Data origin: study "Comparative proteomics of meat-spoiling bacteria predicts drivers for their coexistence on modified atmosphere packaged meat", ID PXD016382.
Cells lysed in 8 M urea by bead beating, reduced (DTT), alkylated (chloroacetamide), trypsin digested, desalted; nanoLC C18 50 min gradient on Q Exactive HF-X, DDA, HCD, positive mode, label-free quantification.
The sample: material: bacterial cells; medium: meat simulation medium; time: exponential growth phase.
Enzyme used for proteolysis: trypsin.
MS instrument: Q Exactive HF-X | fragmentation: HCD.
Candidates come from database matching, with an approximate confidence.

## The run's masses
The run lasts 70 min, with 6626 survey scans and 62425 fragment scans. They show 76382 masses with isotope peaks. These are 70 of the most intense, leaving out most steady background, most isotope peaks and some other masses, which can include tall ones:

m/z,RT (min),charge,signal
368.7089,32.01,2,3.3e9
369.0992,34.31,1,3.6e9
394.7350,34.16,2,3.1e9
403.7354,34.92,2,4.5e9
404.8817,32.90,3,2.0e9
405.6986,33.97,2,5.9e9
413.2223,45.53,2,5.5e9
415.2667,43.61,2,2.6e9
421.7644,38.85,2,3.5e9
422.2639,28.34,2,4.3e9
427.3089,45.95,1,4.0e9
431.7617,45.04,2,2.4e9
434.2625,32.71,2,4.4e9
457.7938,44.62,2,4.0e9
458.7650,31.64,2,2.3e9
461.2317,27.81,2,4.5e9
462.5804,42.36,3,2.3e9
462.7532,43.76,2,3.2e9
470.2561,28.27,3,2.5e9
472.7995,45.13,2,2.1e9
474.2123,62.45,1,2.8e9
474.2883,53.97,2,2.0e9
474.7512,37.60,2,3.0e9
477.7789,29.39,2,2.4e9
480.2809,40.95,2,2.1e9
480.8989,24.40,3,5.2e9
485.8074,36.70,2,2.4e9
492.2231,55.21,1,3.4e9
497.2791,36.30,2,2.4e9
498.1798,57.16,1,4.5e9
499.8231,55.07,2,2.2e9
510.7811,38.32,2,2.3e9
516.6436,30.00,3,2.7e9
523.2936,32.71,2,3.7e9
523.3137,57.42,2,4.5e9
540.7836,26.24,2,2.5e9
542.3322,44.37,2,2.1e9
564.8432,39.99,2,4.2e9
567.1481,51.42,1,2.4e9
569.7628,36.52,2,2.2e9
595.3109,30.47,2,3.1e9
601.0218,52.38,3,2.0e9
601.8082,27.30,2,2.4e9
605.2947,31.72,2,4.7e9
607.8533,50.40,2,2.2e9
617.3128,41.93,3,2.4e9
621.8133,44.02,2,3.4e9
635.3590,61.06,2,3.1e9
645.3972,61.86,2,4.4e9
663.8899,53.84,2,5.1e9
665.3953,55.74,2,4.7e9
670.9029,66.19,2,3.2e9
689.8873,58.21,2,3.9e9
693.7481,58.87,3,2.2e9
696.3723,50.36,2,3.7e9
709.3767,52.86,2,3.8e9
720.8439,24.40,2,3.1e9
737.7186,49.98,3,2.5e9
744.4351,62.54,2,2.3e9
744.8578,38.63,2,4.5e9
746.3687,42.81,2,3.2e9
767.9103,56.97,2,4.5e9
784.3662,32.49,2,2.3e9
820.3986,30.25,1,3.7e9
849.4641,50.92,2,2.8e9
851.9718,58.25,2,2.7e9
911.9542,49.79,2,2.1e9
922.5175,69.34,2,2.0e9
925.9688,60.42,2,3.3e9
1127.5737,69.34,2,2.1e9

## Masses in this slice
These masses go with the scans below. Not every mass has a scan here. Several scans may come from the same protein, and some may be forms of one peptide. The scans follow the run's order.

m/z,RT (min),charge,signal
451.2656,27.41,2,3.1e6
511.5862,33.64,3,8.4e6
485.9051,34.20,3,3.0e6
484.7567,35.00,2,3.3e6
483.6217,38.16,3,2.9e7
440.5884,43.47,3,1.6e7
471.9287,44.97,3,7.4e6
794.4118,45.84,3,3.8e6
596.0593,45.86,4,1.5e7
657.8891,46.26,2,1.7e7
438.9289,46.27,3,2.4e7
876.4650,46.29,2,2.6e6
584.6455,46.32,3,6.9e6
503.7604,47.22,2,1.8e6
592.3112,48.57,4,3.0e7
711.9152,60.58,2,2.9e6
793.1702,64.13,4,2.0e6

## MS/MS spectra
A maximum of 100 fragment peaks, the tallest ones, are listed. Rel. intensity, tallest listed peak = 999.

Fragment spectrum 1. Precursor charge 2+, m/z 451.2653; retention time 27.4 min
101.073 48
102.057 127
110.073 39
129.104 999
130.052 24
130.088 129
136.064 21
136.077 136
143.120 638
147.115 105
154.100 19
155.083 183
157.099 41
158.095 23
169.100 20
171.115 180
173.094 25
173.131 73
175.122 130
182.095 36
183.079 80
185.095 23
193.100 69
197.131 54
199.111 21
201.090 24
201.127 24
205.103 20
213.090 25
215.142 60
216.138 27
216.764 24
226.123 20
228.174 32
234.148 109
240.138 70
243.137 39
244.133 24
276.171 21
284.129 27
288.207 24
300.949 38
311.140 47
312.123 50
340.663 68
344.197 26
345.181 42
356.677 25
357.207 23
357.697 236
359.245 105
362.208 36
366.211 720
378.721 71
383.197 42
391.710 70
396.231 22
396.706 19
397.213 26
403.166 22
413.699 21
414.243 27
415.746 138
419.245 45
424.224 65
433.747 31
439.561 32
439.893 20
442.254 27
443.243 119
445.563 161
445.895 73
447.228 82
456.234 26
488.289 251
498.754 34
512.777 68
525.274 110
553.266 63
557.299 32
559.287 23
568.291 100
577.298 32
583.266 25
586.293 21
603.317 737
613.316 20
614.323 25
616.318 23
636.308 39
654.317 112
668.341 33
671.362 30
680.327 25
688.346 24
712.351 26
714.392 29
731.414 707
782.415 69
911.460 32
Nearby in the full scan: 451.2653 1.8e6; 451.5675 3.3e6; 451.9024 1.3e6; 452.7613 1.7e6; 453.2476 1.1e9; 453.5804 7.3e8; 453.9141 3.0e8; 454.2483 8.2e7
Fragment ions: no assignments
Suggested sequence: no peptide assigned

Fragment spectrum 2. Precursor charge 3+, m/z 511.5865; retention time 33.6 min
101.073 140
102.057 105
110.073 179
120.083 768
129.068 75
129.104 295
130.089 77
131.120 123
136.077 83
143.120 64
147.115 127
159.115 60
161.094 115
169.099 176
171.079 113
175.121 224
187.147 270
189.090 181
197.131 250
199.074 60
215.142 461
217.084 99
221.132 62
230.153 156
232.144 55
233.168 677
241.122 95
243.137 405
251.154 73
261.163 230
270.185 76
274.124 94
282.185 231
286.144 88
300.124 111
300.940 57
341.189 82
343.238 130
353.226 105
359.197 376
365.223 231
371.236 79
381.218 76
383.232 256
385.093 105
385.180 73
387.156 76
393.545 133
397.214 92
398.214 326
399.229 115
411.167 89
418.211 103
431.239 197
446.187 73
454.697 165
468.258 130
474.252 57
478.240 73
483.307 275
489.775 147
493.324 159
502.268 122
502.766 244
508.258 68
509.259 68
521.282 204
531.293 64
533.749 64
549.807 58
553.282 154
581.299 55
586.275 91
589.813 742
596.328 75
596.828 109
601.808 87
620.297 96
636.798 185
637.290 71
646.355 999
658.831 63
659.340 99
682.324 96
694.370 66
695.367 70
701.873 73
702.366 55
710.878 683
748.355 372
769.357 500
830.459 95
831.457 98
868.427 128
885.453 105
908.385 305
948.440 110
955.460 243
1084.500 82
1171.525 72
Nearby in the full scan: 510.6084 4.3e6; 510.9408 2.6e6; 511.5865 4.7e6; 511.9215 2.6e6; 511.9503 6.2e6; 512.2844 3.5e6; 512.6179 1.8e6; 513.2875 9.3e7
Fragment ions: imm. E 102.057, imm. H 110.073, imm. F 120.083, y1-H2O 129.104, y1-NH3 130.089, y1 147.115, a2 233.168, b2 261.163, y3-H2O 341.189, y3 359.197, y7 2+ 385.180, internal-SEGH 411.167, b4-H2O 431.239, y9 2+ 478.240, y10-H2O 2+ 533.749, y5 553.282, y11 2+ 586.275, y12 2+ 636.798, y6 682.324, y7 769.357, y8 868.427, y9 955.460, y10 1084.500, y11 1171.525
Suggested sequence: LFTSESVSEGHPDK, 99%

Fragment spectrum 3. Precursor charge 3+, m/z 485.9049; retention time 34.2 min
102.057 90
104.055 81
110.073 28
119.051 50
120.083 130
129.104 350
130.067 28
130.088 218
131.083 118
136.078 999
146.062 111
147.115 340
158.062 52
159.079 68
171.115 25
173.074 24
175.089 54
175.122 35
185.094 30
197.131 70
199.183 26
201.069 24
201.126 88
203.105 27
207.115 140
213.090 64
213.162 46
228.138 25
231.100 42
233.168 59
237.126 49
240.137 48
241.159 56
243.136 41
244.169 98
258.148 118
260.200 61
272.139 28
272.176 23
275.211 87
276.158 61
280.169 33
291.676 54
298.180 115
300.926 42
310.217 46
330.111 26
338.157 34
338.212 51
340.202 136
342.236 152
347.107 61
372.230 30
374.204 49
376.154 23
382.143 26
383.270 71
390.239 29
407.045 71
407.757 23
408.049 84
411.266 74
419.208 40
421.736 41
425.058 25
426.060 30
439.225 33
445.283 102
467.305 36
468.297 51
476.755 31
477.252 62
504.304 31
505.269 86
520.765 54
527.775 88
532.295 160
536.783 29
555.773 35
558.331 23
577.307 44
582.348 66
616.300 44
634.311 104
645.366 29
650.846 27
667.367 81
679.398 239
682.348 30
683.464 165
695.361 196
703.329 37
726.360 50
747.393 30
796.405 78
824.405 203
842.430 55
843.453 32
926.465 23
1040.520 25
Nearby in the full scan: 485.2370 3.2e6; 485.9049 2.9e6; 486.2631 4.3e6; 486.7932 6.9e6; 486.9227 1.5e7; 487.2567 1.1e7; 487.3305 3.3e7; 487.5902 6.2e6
Fragment ions: no assignments
Suggested sequence: unidentified

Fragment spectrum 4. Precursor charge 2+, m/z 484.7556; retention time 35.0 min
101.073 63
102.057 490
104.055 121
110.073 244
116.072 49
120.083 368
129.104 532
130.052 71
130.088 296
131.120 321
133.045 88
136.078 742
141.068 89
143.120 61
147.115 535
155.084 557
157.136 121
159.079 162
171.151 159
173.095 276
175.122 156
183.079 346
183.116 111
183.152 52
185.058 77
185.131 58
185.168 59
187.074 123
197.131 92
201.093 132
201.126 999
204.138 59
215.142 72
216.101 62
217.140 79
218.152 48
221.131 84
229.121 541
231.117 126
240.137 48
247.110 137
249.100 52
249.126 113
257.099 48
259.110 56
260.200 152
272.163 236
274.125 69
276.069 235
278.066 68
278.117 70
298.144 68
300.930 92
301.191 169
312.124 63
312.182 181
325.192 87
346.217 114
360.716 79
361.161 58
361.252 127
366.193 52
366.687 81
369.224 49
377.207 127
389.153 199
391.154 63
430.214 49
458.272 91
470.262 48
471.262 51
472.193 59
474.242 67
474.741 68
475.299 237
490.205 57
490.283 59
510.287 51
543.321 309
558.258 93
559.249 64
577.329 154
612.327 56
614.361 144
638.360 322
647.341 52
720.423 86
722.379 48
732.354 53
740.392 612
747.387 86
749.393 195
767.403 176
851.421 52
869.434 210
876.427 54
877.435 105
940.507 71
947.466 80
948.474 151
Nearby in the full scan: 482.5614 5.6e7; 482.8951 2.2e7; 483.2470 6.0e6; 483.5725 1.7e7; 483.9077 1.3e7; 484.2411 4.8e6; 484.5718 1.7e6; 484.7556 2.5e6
Fragment ions: imm. E 102.057, y1-H2O 129.104, y1-NH3 130.088, imm. Y 136.078, y1 147.115, a2 201.126, b2 229.121, y3 377.207, y5 577.329, y6-H2O 722.379, y6 740.392, y7-H2O 851.421, y7 869.434
Suggested sequence: VEYSLTEK, 99%
Likely co-fragmented peptide: LC[+57.0215]DLAETYHGAAK/3 at m/z 483.57, with y2 218.152, b2 274.125, b3 389.153, y7 747.387, y8 876.427, y9 947.466

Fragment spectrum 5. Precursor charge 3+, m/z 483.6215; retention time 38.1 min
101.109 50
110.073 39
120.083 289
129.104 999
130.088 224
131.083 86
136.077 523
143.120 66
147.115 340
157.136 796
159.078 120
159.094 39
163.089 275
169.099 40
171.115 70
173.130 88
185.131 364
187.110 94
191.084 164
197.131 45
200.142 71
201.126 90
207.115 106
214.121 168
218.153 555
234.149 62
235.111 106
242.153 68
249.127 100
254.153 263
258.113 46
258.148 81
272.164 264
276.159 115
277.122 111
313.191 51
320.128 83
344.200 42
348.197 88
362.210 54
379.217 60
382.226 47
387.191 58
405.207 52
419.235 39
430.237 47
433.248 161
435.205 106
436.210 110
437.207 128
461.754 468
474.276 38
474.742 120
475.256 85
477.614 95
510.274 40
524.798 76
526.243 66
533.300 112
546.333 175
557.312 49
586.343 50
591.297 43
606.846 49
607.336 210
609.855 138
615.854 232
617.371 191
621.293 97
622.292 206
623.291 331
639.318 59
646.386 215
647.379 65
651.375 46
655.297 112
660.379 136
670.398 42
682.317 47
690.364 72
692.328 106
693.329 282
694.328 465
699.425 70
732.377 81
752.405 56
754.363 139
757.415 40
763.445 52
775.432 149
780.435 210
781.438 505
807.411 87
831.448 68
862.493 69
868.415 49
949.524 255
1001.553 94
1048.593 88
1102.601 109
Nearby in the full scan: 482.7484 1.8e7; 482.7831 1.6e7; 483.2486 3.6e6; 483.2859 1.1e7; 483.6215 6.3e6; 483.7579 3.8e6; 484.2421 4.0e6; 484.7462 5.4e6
Fragment ions: a1 101.109, y1-H2O 129.104, y1-NH3 130.088, imm. Y 136.077, y1 147.115, y2-H2O 200.142, y2-NH3 201.126, y2 218.153, internal-TGL-H2O 254.153, internal-TGL 272.164, y4 430.237, prec-NH3 3+ 477.614, y9 2+ 524.798, y5 586.343, b11-H2O 2+ 606.846, b11-NH3 2+ 607.336, y11 2+ 609.855, b11 2+ 615.854, b12 2+ 651.375, y12 2+ 660.379, y6 699.425, y7 862.493, y8 949.524, y9 1048.593
Suggested sequence: KTGLVSYLRPDAK as its M+1 isotope, 99%

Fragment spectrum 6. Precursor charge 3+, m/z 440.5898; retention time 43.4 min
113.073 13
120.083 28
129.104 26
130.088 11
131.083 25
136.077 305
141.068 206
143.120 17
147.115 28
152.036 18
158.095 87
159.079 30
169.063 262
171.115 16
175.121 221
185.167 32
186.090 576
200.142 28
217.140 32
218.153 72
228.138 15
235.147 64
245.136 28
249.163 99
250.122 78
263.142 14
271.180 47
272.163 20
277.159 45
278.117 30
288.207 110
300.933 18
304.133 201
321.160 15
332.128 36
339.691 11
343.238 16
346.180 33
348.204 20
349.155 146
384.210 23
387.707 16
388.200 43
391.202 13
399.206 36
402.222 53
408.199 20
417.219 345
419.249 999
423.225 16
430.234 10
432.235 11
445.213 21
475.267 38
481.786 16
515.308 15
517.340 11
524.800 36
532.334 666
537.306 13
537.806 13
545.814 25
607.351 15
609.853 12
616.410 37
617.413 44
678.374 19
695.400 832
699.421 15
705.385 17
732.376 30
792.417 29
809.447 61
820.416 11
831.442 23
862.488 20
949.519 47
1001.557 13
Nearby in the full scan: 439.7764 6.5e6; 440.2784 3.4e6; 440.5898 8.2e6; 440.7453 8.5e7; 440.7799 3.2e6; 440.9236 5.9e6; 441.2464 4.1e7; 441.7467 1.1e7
Fragment ions: y1-H2O 129.104, y1-NH3 130.088, a2 131.083, imm. Y 136.077, b2-H2O 141.068, y1 147.115, b2 159.079, y2-H2O 200.142, y2 218.153, b3 272.163, y4 430.234, y8 2+ 475.267, y9 2+ 524.800, y11 2+ 609.853, y6 699.421, y7 862.488, y8 949.519
Suggested sequence: TGLVSYLRPDAK, 90%
Likely co-fragmented peptide: ANYIMLR/2 at m/z 440.75, with y1 175.121, b2 186.090, y2 288.207, b3 349.155, y3 419.249, y4 532.334, y5 695.400, y6 809.447

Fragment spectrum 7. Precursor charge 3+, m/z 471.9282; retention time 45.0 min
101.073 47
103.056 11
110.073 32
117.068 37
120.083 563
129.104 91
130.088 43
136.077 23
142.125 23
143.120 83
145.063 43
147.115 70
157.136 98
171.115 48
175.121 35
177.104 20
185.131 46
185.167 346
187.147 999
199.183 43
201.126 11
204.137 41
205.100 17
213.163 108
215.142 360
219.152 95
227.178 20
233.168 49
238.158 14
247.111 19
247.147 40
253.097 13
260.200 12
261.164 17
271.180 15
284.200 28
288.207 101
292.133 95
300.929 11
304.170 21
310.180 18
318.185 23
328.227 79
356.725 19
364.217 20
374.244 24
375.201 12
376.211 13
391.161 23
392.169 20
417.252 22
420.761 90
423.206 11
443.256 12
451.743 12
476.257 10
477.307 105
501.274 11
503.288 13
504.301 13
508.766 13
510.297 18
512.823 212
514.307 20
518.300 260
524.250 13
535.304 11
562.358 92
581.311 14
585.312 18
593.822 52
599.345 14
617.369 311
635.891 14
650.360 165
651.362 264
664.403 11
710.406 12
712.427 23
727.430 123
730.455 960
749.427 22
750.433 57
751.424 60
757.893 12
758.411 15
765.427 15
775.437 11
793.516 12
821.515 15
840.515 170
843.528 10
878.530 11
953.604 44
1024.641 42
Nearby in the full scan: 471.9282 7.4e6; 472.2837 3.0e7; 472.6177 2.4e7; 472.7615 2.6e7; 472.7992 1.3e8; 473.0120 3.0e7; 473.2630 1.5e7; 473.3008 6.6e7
Fragment ions: imm. H 110.073, imm. F 120.083, y1-H2O 129.104, y1-NH3 130.088, y1 147.115, y8 2+ 451.743, y9 2+ 508.766, y5 581.311, y11-NH3 2+ 585.312, y11 2+ 593.822, y12 2+ 650.360, y7 765.427
Suggested sequence: GGIGLNHIAFGTEK, 90%
Likely co-fragmented peptide: TILVTEIR/2 at m/z 472.80, with y1 175.121, b2 215.142, y2 288.207, b3 328.227, y3 417.252, y4 518.300, y5 617.369, y6 730.455

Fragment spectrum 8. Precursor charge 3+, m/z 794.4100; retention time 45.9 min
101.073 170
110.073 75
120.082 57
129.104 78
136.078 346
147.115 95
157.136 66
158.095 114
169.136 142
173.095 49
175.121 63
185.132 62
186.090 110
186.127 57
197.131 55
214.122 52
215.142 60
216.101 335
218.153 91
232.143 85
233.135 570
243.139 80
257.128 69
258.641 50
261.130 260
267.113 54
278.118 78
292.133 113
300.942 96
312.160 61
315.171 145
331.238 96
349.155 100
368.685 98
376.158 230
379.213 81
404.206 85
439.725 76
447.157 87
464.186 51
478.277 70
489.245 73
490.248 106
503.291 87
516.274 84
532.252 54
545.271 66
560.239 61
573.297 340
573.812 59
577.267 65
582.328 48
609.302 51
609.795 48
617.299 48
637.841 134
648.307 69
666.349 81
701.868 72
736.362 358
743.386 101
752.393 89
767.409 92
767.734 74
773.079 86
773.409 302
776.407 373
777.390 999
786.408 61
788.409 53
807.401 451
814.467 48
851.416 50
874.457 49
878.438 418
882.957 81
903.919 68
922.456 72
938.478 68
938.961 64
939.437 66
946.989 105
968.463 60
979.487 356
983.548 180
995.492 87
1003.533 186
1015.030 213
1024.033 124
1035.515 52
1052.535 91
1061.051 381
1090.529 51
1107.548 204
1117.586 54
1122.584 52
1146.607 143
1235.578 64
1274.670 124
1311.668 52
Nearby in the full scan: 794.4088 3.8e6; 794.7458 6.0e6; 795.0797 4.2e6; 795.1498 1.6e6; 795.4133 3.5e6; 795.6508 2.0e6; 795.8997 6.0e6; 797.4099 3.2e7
Fragment ions: imm. Q 101.073, imm. H 110.073, imm. F 120.082, imm. Y 136.078, y1-NH3 158.095, internal-TA 173.095, y1 175.121, b2-CH4SO 197.131, y2 232.143, a2 233.135, internal-QQ 257.128, y4 2+ 258.641, b2 261.130, internal-YQ 292.133, b3-CH4SO 312.160, y6 2+ 368.685, b3 376.158, y3 379.213, y7 2+ 404.206, y8 2+ 439.725, b4 489.245, y9 2+ 490.248, y4 516.274, y10-H2O 2+ 545.271, y5 573.297, b9 2+ 573.812, y11-H2O 2+ 609.302, y11-NH3 2+ 609.795, b5 617.299, b10 2+ 637.841, b11 2+ 701.868, y6 736.362, b12-H2O 2+ 743.386, b12 2+ 752.393, prec-CH4SO 3+ 773.079, b6 773.409, prec-H2O 3+ 788.409, y7 807.401, y15-NH3 2+ 874.457, y8 878.438, y15 2+ 882.957, y16-NH3 2+ 938.478, y16 2+ 946.989, y9 979.487, b8 983.548, y17 2+ 1003.533, y18-NH3 2+ 1052.535, y18 2+ 1061.051, y10-NH3 1090.529, y10 1107.548, y19 2+ 1117.586, b9 1146.607, b10 1274.670
Suggested sequence: M[+15.9949]LDLQRPIYQQTAAYGHFGR, 99%

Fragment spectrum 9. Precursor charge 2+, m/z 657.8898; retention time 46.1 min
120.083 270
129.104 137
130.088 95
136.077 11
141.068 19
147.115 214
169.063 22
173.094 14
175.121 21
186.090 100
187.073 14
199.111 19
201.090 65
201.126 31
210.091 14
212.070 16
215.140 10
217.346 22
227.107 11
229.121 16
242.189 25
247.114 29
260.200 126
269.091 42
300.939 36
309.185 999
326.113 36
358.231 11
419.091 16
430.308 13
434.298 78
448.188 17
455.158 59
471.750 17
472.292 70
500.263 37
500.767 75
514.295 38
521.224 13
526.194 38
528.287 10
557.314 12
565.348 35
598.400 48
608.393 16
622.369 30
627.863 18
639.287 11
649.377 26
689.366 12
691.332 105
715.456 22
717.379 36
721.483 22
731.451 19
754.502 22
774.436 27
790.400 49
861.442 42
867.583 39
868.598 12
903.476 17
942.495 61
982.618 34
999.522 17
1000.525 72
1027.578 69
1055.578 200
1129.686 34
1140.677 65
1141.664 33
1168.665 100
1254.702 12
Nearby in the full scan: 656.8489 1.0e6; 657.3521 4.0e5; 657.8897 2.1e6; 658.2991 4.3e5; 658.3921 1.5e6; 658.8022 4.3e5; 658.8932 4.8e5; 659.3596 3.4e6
Fragment ions: imm. F 120.083, y1-H2O 129.104, y1-NH3 130.088, y1 147.115, b2-NH3 169.063, b2 186.090, y2-H2O 242.189, y2 260.200, y4 430.308, y8 2+ 434.298, b4 448.188, b9 2+ 471.750, b10 2+ 528.287, y10 2+ 565.348, y6 598.400, y11 2+ 622.369, prec-NH3 2+ 649.377, b6 717.379, y7 754.502, y8 867.583, b9 942.495, y9 982.618, a10 1027.578, b10 1055.578, y10 1129.686, b11 1168.665
Suggested sequence: ANFDLRPAGIIK, 99%

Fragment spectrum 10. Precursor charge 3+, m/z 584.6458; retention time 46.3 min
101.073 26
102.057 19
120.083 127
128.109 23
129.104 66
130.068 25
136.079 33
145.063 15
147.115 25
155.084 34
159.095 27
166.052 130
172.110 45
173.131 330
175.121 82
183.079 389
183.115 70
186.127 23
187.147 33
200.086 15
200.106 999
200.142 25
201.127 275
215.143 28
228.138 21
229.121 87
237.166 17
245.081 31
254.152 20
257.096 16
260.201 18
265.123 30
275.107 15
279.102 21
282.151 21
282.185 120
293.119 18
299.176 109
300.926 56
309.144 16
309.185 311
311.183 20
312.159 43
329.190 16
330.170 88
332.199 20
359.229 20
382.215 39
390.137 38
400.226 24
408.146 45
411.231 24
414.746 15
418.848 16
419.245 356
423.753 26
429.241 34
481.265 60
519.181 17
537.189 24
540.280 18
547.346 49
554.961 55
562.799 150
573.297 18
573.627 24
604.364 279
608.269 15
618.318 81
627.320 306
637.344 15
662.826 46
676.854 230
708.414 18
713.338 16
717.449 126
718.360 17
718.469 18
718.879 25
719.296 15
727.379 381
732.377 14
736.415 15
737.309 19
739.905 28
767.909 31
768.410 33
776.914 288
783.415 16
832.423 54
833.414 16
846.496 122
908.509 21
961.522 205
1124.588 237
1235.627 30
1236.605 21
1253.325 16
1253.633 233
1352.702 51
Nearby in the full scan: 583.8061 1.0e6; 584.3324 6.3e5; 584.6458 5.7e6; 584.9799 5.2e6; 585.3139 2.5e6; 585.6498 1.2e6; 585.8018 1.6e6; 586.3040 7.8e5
Fragment ions: imm. Q 101.073, imm. E 102.057, imm. F 120.083, imm. Y 136.079, a2 172.110, internal-VT-CO 173.131, y1 175.121, b2-NH3 183.079, internal-VT-H2O 183.115, internal-GK 186.127, b2 200.106, internal-QV-CO 200.142, internal-VT 201.127, internal-QV 228.138, internal-VE 229.121, internal-DE 245.081, internal-EY-CO 265.123, internal-EY-H2O 275.107, internal-YD 279.102, b3-NH3 282.151, internal-EY 293.119, b3 299.176, internal-TVE-H2O 312.159, internal-TVE 330.170, y6 2+ 359.229, b4-H2O 382.215, internal-EYD-H2O 390.137, b4 400.226, internal-EYD 408.146, y7-H2O 2+ 414.746, y3 419.245, y7 2+ 423.753, internal-VTVE 429.241, y8 2+ 481.265, internal-EYDE 537.189, y4 547.346, y9 2+ 562.799, y5 604.364, y10-H2O 2+ 618.318, y10 2+ 627.320, y11 2+ 676.854, y6 717.449, y12 2+ 727.379, y13-H2O 2+ 767.909, y13-H2O 2+ isotope 768.410, y13 2+ 776.914, y7 846.496, y8 961.522, y9 1124.588, y10-H2O 1235.627, y10-NH3 1236.605, y10 1253.633, y11 1352.702
Suggested sequence: AQVTVEYDELGKPFR, 99%

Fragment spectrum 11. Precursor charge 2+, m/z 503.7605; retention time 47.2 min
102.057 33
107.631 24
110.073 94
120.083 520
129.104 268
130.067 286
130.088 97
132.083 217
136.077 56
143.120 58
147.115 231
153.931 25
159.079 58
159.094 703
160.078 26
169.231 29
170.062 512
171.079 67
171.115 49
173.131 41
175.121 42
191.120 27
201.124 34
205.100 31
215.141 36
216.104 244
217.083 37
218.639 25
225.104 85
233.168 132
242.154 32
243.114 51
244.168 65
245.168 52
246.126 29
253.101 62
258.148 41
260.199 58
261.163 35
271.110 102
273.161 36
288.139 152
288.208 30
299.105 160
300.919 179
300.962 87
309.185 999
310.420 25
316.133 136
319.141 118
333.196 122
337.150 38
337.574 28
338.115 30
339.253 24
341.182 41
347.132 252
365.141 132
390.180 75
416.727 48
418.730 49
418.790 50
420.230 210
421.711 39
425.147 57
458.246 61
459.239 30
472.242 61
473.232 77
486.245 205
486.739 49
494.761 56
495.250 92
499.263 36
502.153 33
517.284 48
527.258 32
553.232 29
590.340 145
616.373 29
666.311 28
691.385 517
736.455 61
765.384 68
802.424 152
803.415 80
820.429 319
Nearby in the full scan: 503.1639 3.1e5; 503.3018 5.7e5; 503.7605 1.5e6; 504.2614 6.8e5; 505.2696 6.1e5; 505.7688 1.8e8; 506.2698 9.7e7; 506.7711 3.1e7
Fragment ions: imm. E 102.057, y1-H2O 129.104, y1-NH3 130.088, y1 147.115, imm. W 159.094, internal-GIS 258.148, a2 288.139, b2 316.133, y2 333.196, y3 420.230, prec-NH3 2+ 495.250, y5 590.340, y6 691.385, y7-H2O 802.424, y7 820.429
Suggested sequence: WETGISWK, 99%

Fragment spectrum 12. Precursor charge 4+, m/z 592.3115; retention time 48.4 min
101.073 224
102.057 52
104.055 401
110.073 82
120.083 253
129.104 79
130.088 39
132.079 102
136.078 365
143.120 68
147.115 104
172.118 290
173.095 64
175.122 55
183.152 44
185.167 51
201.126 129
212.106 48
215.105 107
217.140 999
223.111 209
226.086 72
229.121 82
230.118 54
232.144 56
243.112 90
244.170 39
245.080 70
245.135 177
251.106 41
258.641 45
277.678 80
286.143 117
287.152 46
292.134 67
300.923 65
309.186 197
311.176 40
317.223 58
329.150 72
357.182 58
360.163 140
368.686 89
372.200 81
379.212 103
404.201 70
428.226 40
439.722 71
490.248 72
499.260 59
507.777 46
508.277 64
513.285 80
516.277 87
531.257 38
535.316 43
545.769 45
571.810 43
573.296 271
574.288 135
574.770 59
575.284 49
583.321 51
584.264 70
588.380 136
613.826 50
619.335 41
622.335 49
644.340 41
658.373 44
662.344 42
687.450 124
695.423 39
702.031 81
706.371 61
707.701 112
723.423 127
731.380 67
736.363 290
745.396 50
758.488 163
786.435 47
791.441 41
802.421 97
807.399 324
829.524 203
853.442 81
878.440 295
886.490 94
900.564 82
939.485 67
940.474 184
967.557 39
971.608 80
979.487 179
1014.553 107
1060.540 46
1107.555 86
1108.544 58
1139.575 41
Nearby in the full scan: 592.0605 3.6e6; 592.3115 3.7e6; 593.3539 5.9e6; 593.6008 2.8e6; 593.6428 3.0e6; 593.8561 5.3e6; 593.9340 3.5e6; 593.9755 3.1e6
Fragment ions: imm. Q 101.073, imm. M 104.055, imm. H 110.073, imm. F 120.083, imm. Y 136.078, internal-TA 173.095, y1 175.122, internal-LD-CO 201.126, internal-QT-H2O 212.106, a2 217.140, internal-LD 229.121, internal-QT 230.118, y2 232.144, b2 245.135, y4 2+ 258.641, y5 2+ 287.152, internal-YQ 292.134, internal-DLQ 357.182, b3 360.163, y6 2+ 368.686, y3 379.212, y7 2+ 404.201, y8 2+ 439.722, y9 2+ 490.248, internal-DLQR 513.285, y4 516.277, y10-NH3 2+ 545.769, y5 573.296, y18 3+ 707.701, internal-PIYQQT 731.380, y6 736.363, y19 3+ 745.396, y7 807.399, y8 878.440, b8 967.557, y9 979.487, y10 1107.555
Suggested sequence: MLDLQRPIYQQTAAYGHFGR as its M+1 isotope, 98%

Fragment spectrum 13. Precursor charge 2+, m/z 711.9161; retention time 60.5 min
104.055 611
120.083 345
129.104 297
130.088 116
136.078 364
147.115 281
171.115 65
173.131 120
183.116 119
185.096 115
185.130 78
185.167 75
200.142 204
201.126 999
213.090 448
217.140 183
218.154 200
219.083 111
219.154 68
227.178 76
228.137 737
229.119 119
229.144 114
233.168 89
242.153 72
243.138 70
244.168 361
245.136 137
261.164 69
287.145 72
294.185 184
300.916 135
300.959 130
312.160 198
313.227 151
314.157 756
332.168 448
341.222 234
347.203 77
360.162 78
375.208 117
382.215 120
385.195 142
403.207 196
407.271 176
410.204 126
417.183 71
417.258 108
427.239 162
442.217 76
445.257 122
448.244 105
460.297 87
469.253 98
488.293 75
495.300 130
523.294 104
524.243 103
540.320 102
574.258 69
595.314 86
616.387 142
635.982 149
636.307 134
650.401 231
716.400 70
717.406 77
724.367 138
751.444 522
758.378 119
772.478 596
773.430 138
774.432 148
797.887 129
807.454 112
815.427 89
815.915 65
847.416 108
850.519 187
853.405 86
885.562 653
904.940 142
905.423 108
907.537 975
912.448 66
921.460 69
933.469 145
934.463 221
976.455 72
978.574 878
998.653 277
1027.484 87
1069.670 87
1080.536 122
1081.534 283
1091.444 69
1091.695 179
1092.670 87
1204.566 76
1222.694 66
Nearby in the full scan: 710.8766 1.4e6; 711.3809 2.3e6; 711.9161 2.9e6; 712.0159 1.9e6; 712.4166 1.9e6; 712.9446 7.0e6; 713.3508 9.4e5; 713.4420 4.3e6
Fragment ions: imm. M 104.055, imm. F 120.083, y1-H2O 129.104, y1-NH3 130.088, y1 147.115, a2 173.131, b2-H2O 183.116, b2 201.126, internal-AGV 228.137, internal-LAG 242.153, y2 294.185, b3-H2O 314.157, b3 332.168, internal-LAGV 341.222, internal-SMLA 403.207, y3 407.271, a4 417.258, b4-H2O 427.239, b4 445.257, y6 650.401, y7 751.444, b8 773.430, y8 850.519, y9 907.537, y10 978.574, y12 1222.694
Suggested sequence: LSMLAGVTGSVLFK, 99%

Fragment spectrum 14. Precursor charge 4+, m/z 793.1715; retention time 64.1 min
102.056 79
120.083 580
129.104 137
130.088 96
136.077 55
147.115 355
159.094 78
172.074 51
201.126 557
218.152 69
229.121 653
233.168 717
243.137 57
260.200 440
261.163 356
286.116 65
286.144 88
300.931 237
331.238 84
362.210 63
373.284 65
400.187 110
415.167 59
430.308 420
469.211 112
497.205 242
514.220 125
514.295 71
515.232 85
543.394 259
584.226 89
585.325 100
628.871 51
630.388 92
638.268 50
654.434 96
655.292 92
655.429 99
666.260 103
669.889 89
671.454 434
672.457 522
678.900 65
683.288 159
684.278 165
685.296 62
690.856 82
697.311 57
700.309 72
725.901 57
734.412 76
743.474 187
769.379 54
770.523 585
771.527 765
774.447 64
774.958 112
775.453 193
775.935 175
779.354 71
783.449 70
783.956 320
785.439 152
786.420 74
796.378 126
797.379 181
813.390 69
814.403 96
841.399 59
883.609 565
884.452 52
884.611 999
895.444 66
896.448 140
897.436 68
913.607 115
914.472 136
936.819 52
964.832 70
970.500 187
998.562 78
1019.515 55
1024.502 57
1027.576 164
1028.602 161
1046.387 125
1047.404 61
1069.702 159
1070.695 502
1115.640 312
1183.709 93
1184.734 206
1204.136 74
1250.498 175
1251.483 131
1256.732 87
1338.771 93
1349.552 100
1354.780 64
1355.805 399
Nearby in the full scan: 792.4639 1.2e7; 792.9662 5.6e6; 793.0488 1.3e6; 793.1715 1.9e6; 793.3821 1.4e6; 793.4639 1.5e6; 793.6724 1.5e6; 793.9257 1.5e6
Fragment ions: imm. E 102.056, imm. F 120.083, y1-H2O 129.104, y1-NH3 130.088, y1 147.115, y2-NH3 201.126, y2 218.152, a2 233.168, b2 261.163, y3 331.238, b3 362.210, y6 630.388, y13-H2O 2+ 669.889, y13 2+ 678.900, y7 743.474, b15 2+ 814.403, b16-NH3 2+ 841.399, y27 3+ 936.819, y28 3+ 970.500, y19 2+ 998.562, y29 3+ 1019.515, y10 1028.602, y11 1115.640, y13-H2O 1338.771
Suggested sequence: LFTSESVSEGHPDKIADQISDGILDAILAK, 90%
Likely co-fragmented peptide: VEGNNWLVQLGILK/2 at m/z 791.97, with b2 229.121, y2 260.200, b3 286.144, y3 373.284, b4 400.187, y4 430.308, y5 543.394, y6 671.454, b6 700.309, y7 770.523, y8 883.609

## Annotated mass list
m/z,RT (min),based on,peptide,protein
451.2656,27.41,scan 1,unassigned,-
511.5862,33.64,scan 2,LFTSESVSEGHPDK,metK
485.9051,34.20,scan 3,unassigned,-
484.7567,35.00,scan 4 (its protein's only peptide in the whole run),VEYSLTEK,Helix-turn-helix domain-containing protein (A0AAW9KA38) (rests on one peptide)
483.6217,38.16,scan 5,KTGLVSYLRPDAK as its M+1 isotope,metK
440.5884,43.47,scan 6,TGLVSYLRPDAK,metK
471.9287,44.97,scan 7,GGIGLNHIAFGTEK,VOC family protein (A0AAW9JQ17)
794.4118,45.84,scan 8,M[+15.9949]LDLQRPIYQQTAAYGHFGR,metK
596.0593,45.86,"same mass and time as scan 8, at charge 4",M[+15.9949]LDLQRPIYQQTAAYGHFGR,metK
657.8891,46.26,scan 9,ANFDLRPAGIIK,metK
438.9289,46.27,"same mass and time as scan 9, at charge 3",ANFDLRPAGIIK,metK
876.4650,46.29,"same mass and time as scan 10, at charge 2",AQVTVEYDELGKPFR,metK
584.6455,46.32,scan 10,AQVTVEYDELGKPFR,metK
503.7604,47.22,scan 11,WETGISWK,VOC family protein (A0AAW9JQ17)
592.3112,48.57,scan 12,MLDLQRPIYQQTAAYGHFGR as its M+1 isotope,metK
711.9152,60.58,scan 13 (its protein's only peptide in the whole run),LSMLAGVTGSVLFK,DUF4828 domain-containing protein (A0AAW9K0U6) (rests on one peptide)
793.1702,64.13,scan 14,LFTSESVSEGHPDKIADQISDGILDAILAK,metK

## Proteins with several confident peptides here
- Scans 2, 5, 6, 8, 9, 10, 12 and 14: 7 peptides of S-adenosylmethionine synthase (metK, A0AAW9K2M7). These scans cover residues 6-35, 164-191 and 343-374 of its 396 residues.
- Scans 7 and 11: 2 peptides of VOC family protein (RAK27_01875, A0AAW9JQ17). These scans cover residues 34-41 and 64-77 of its 128 residues.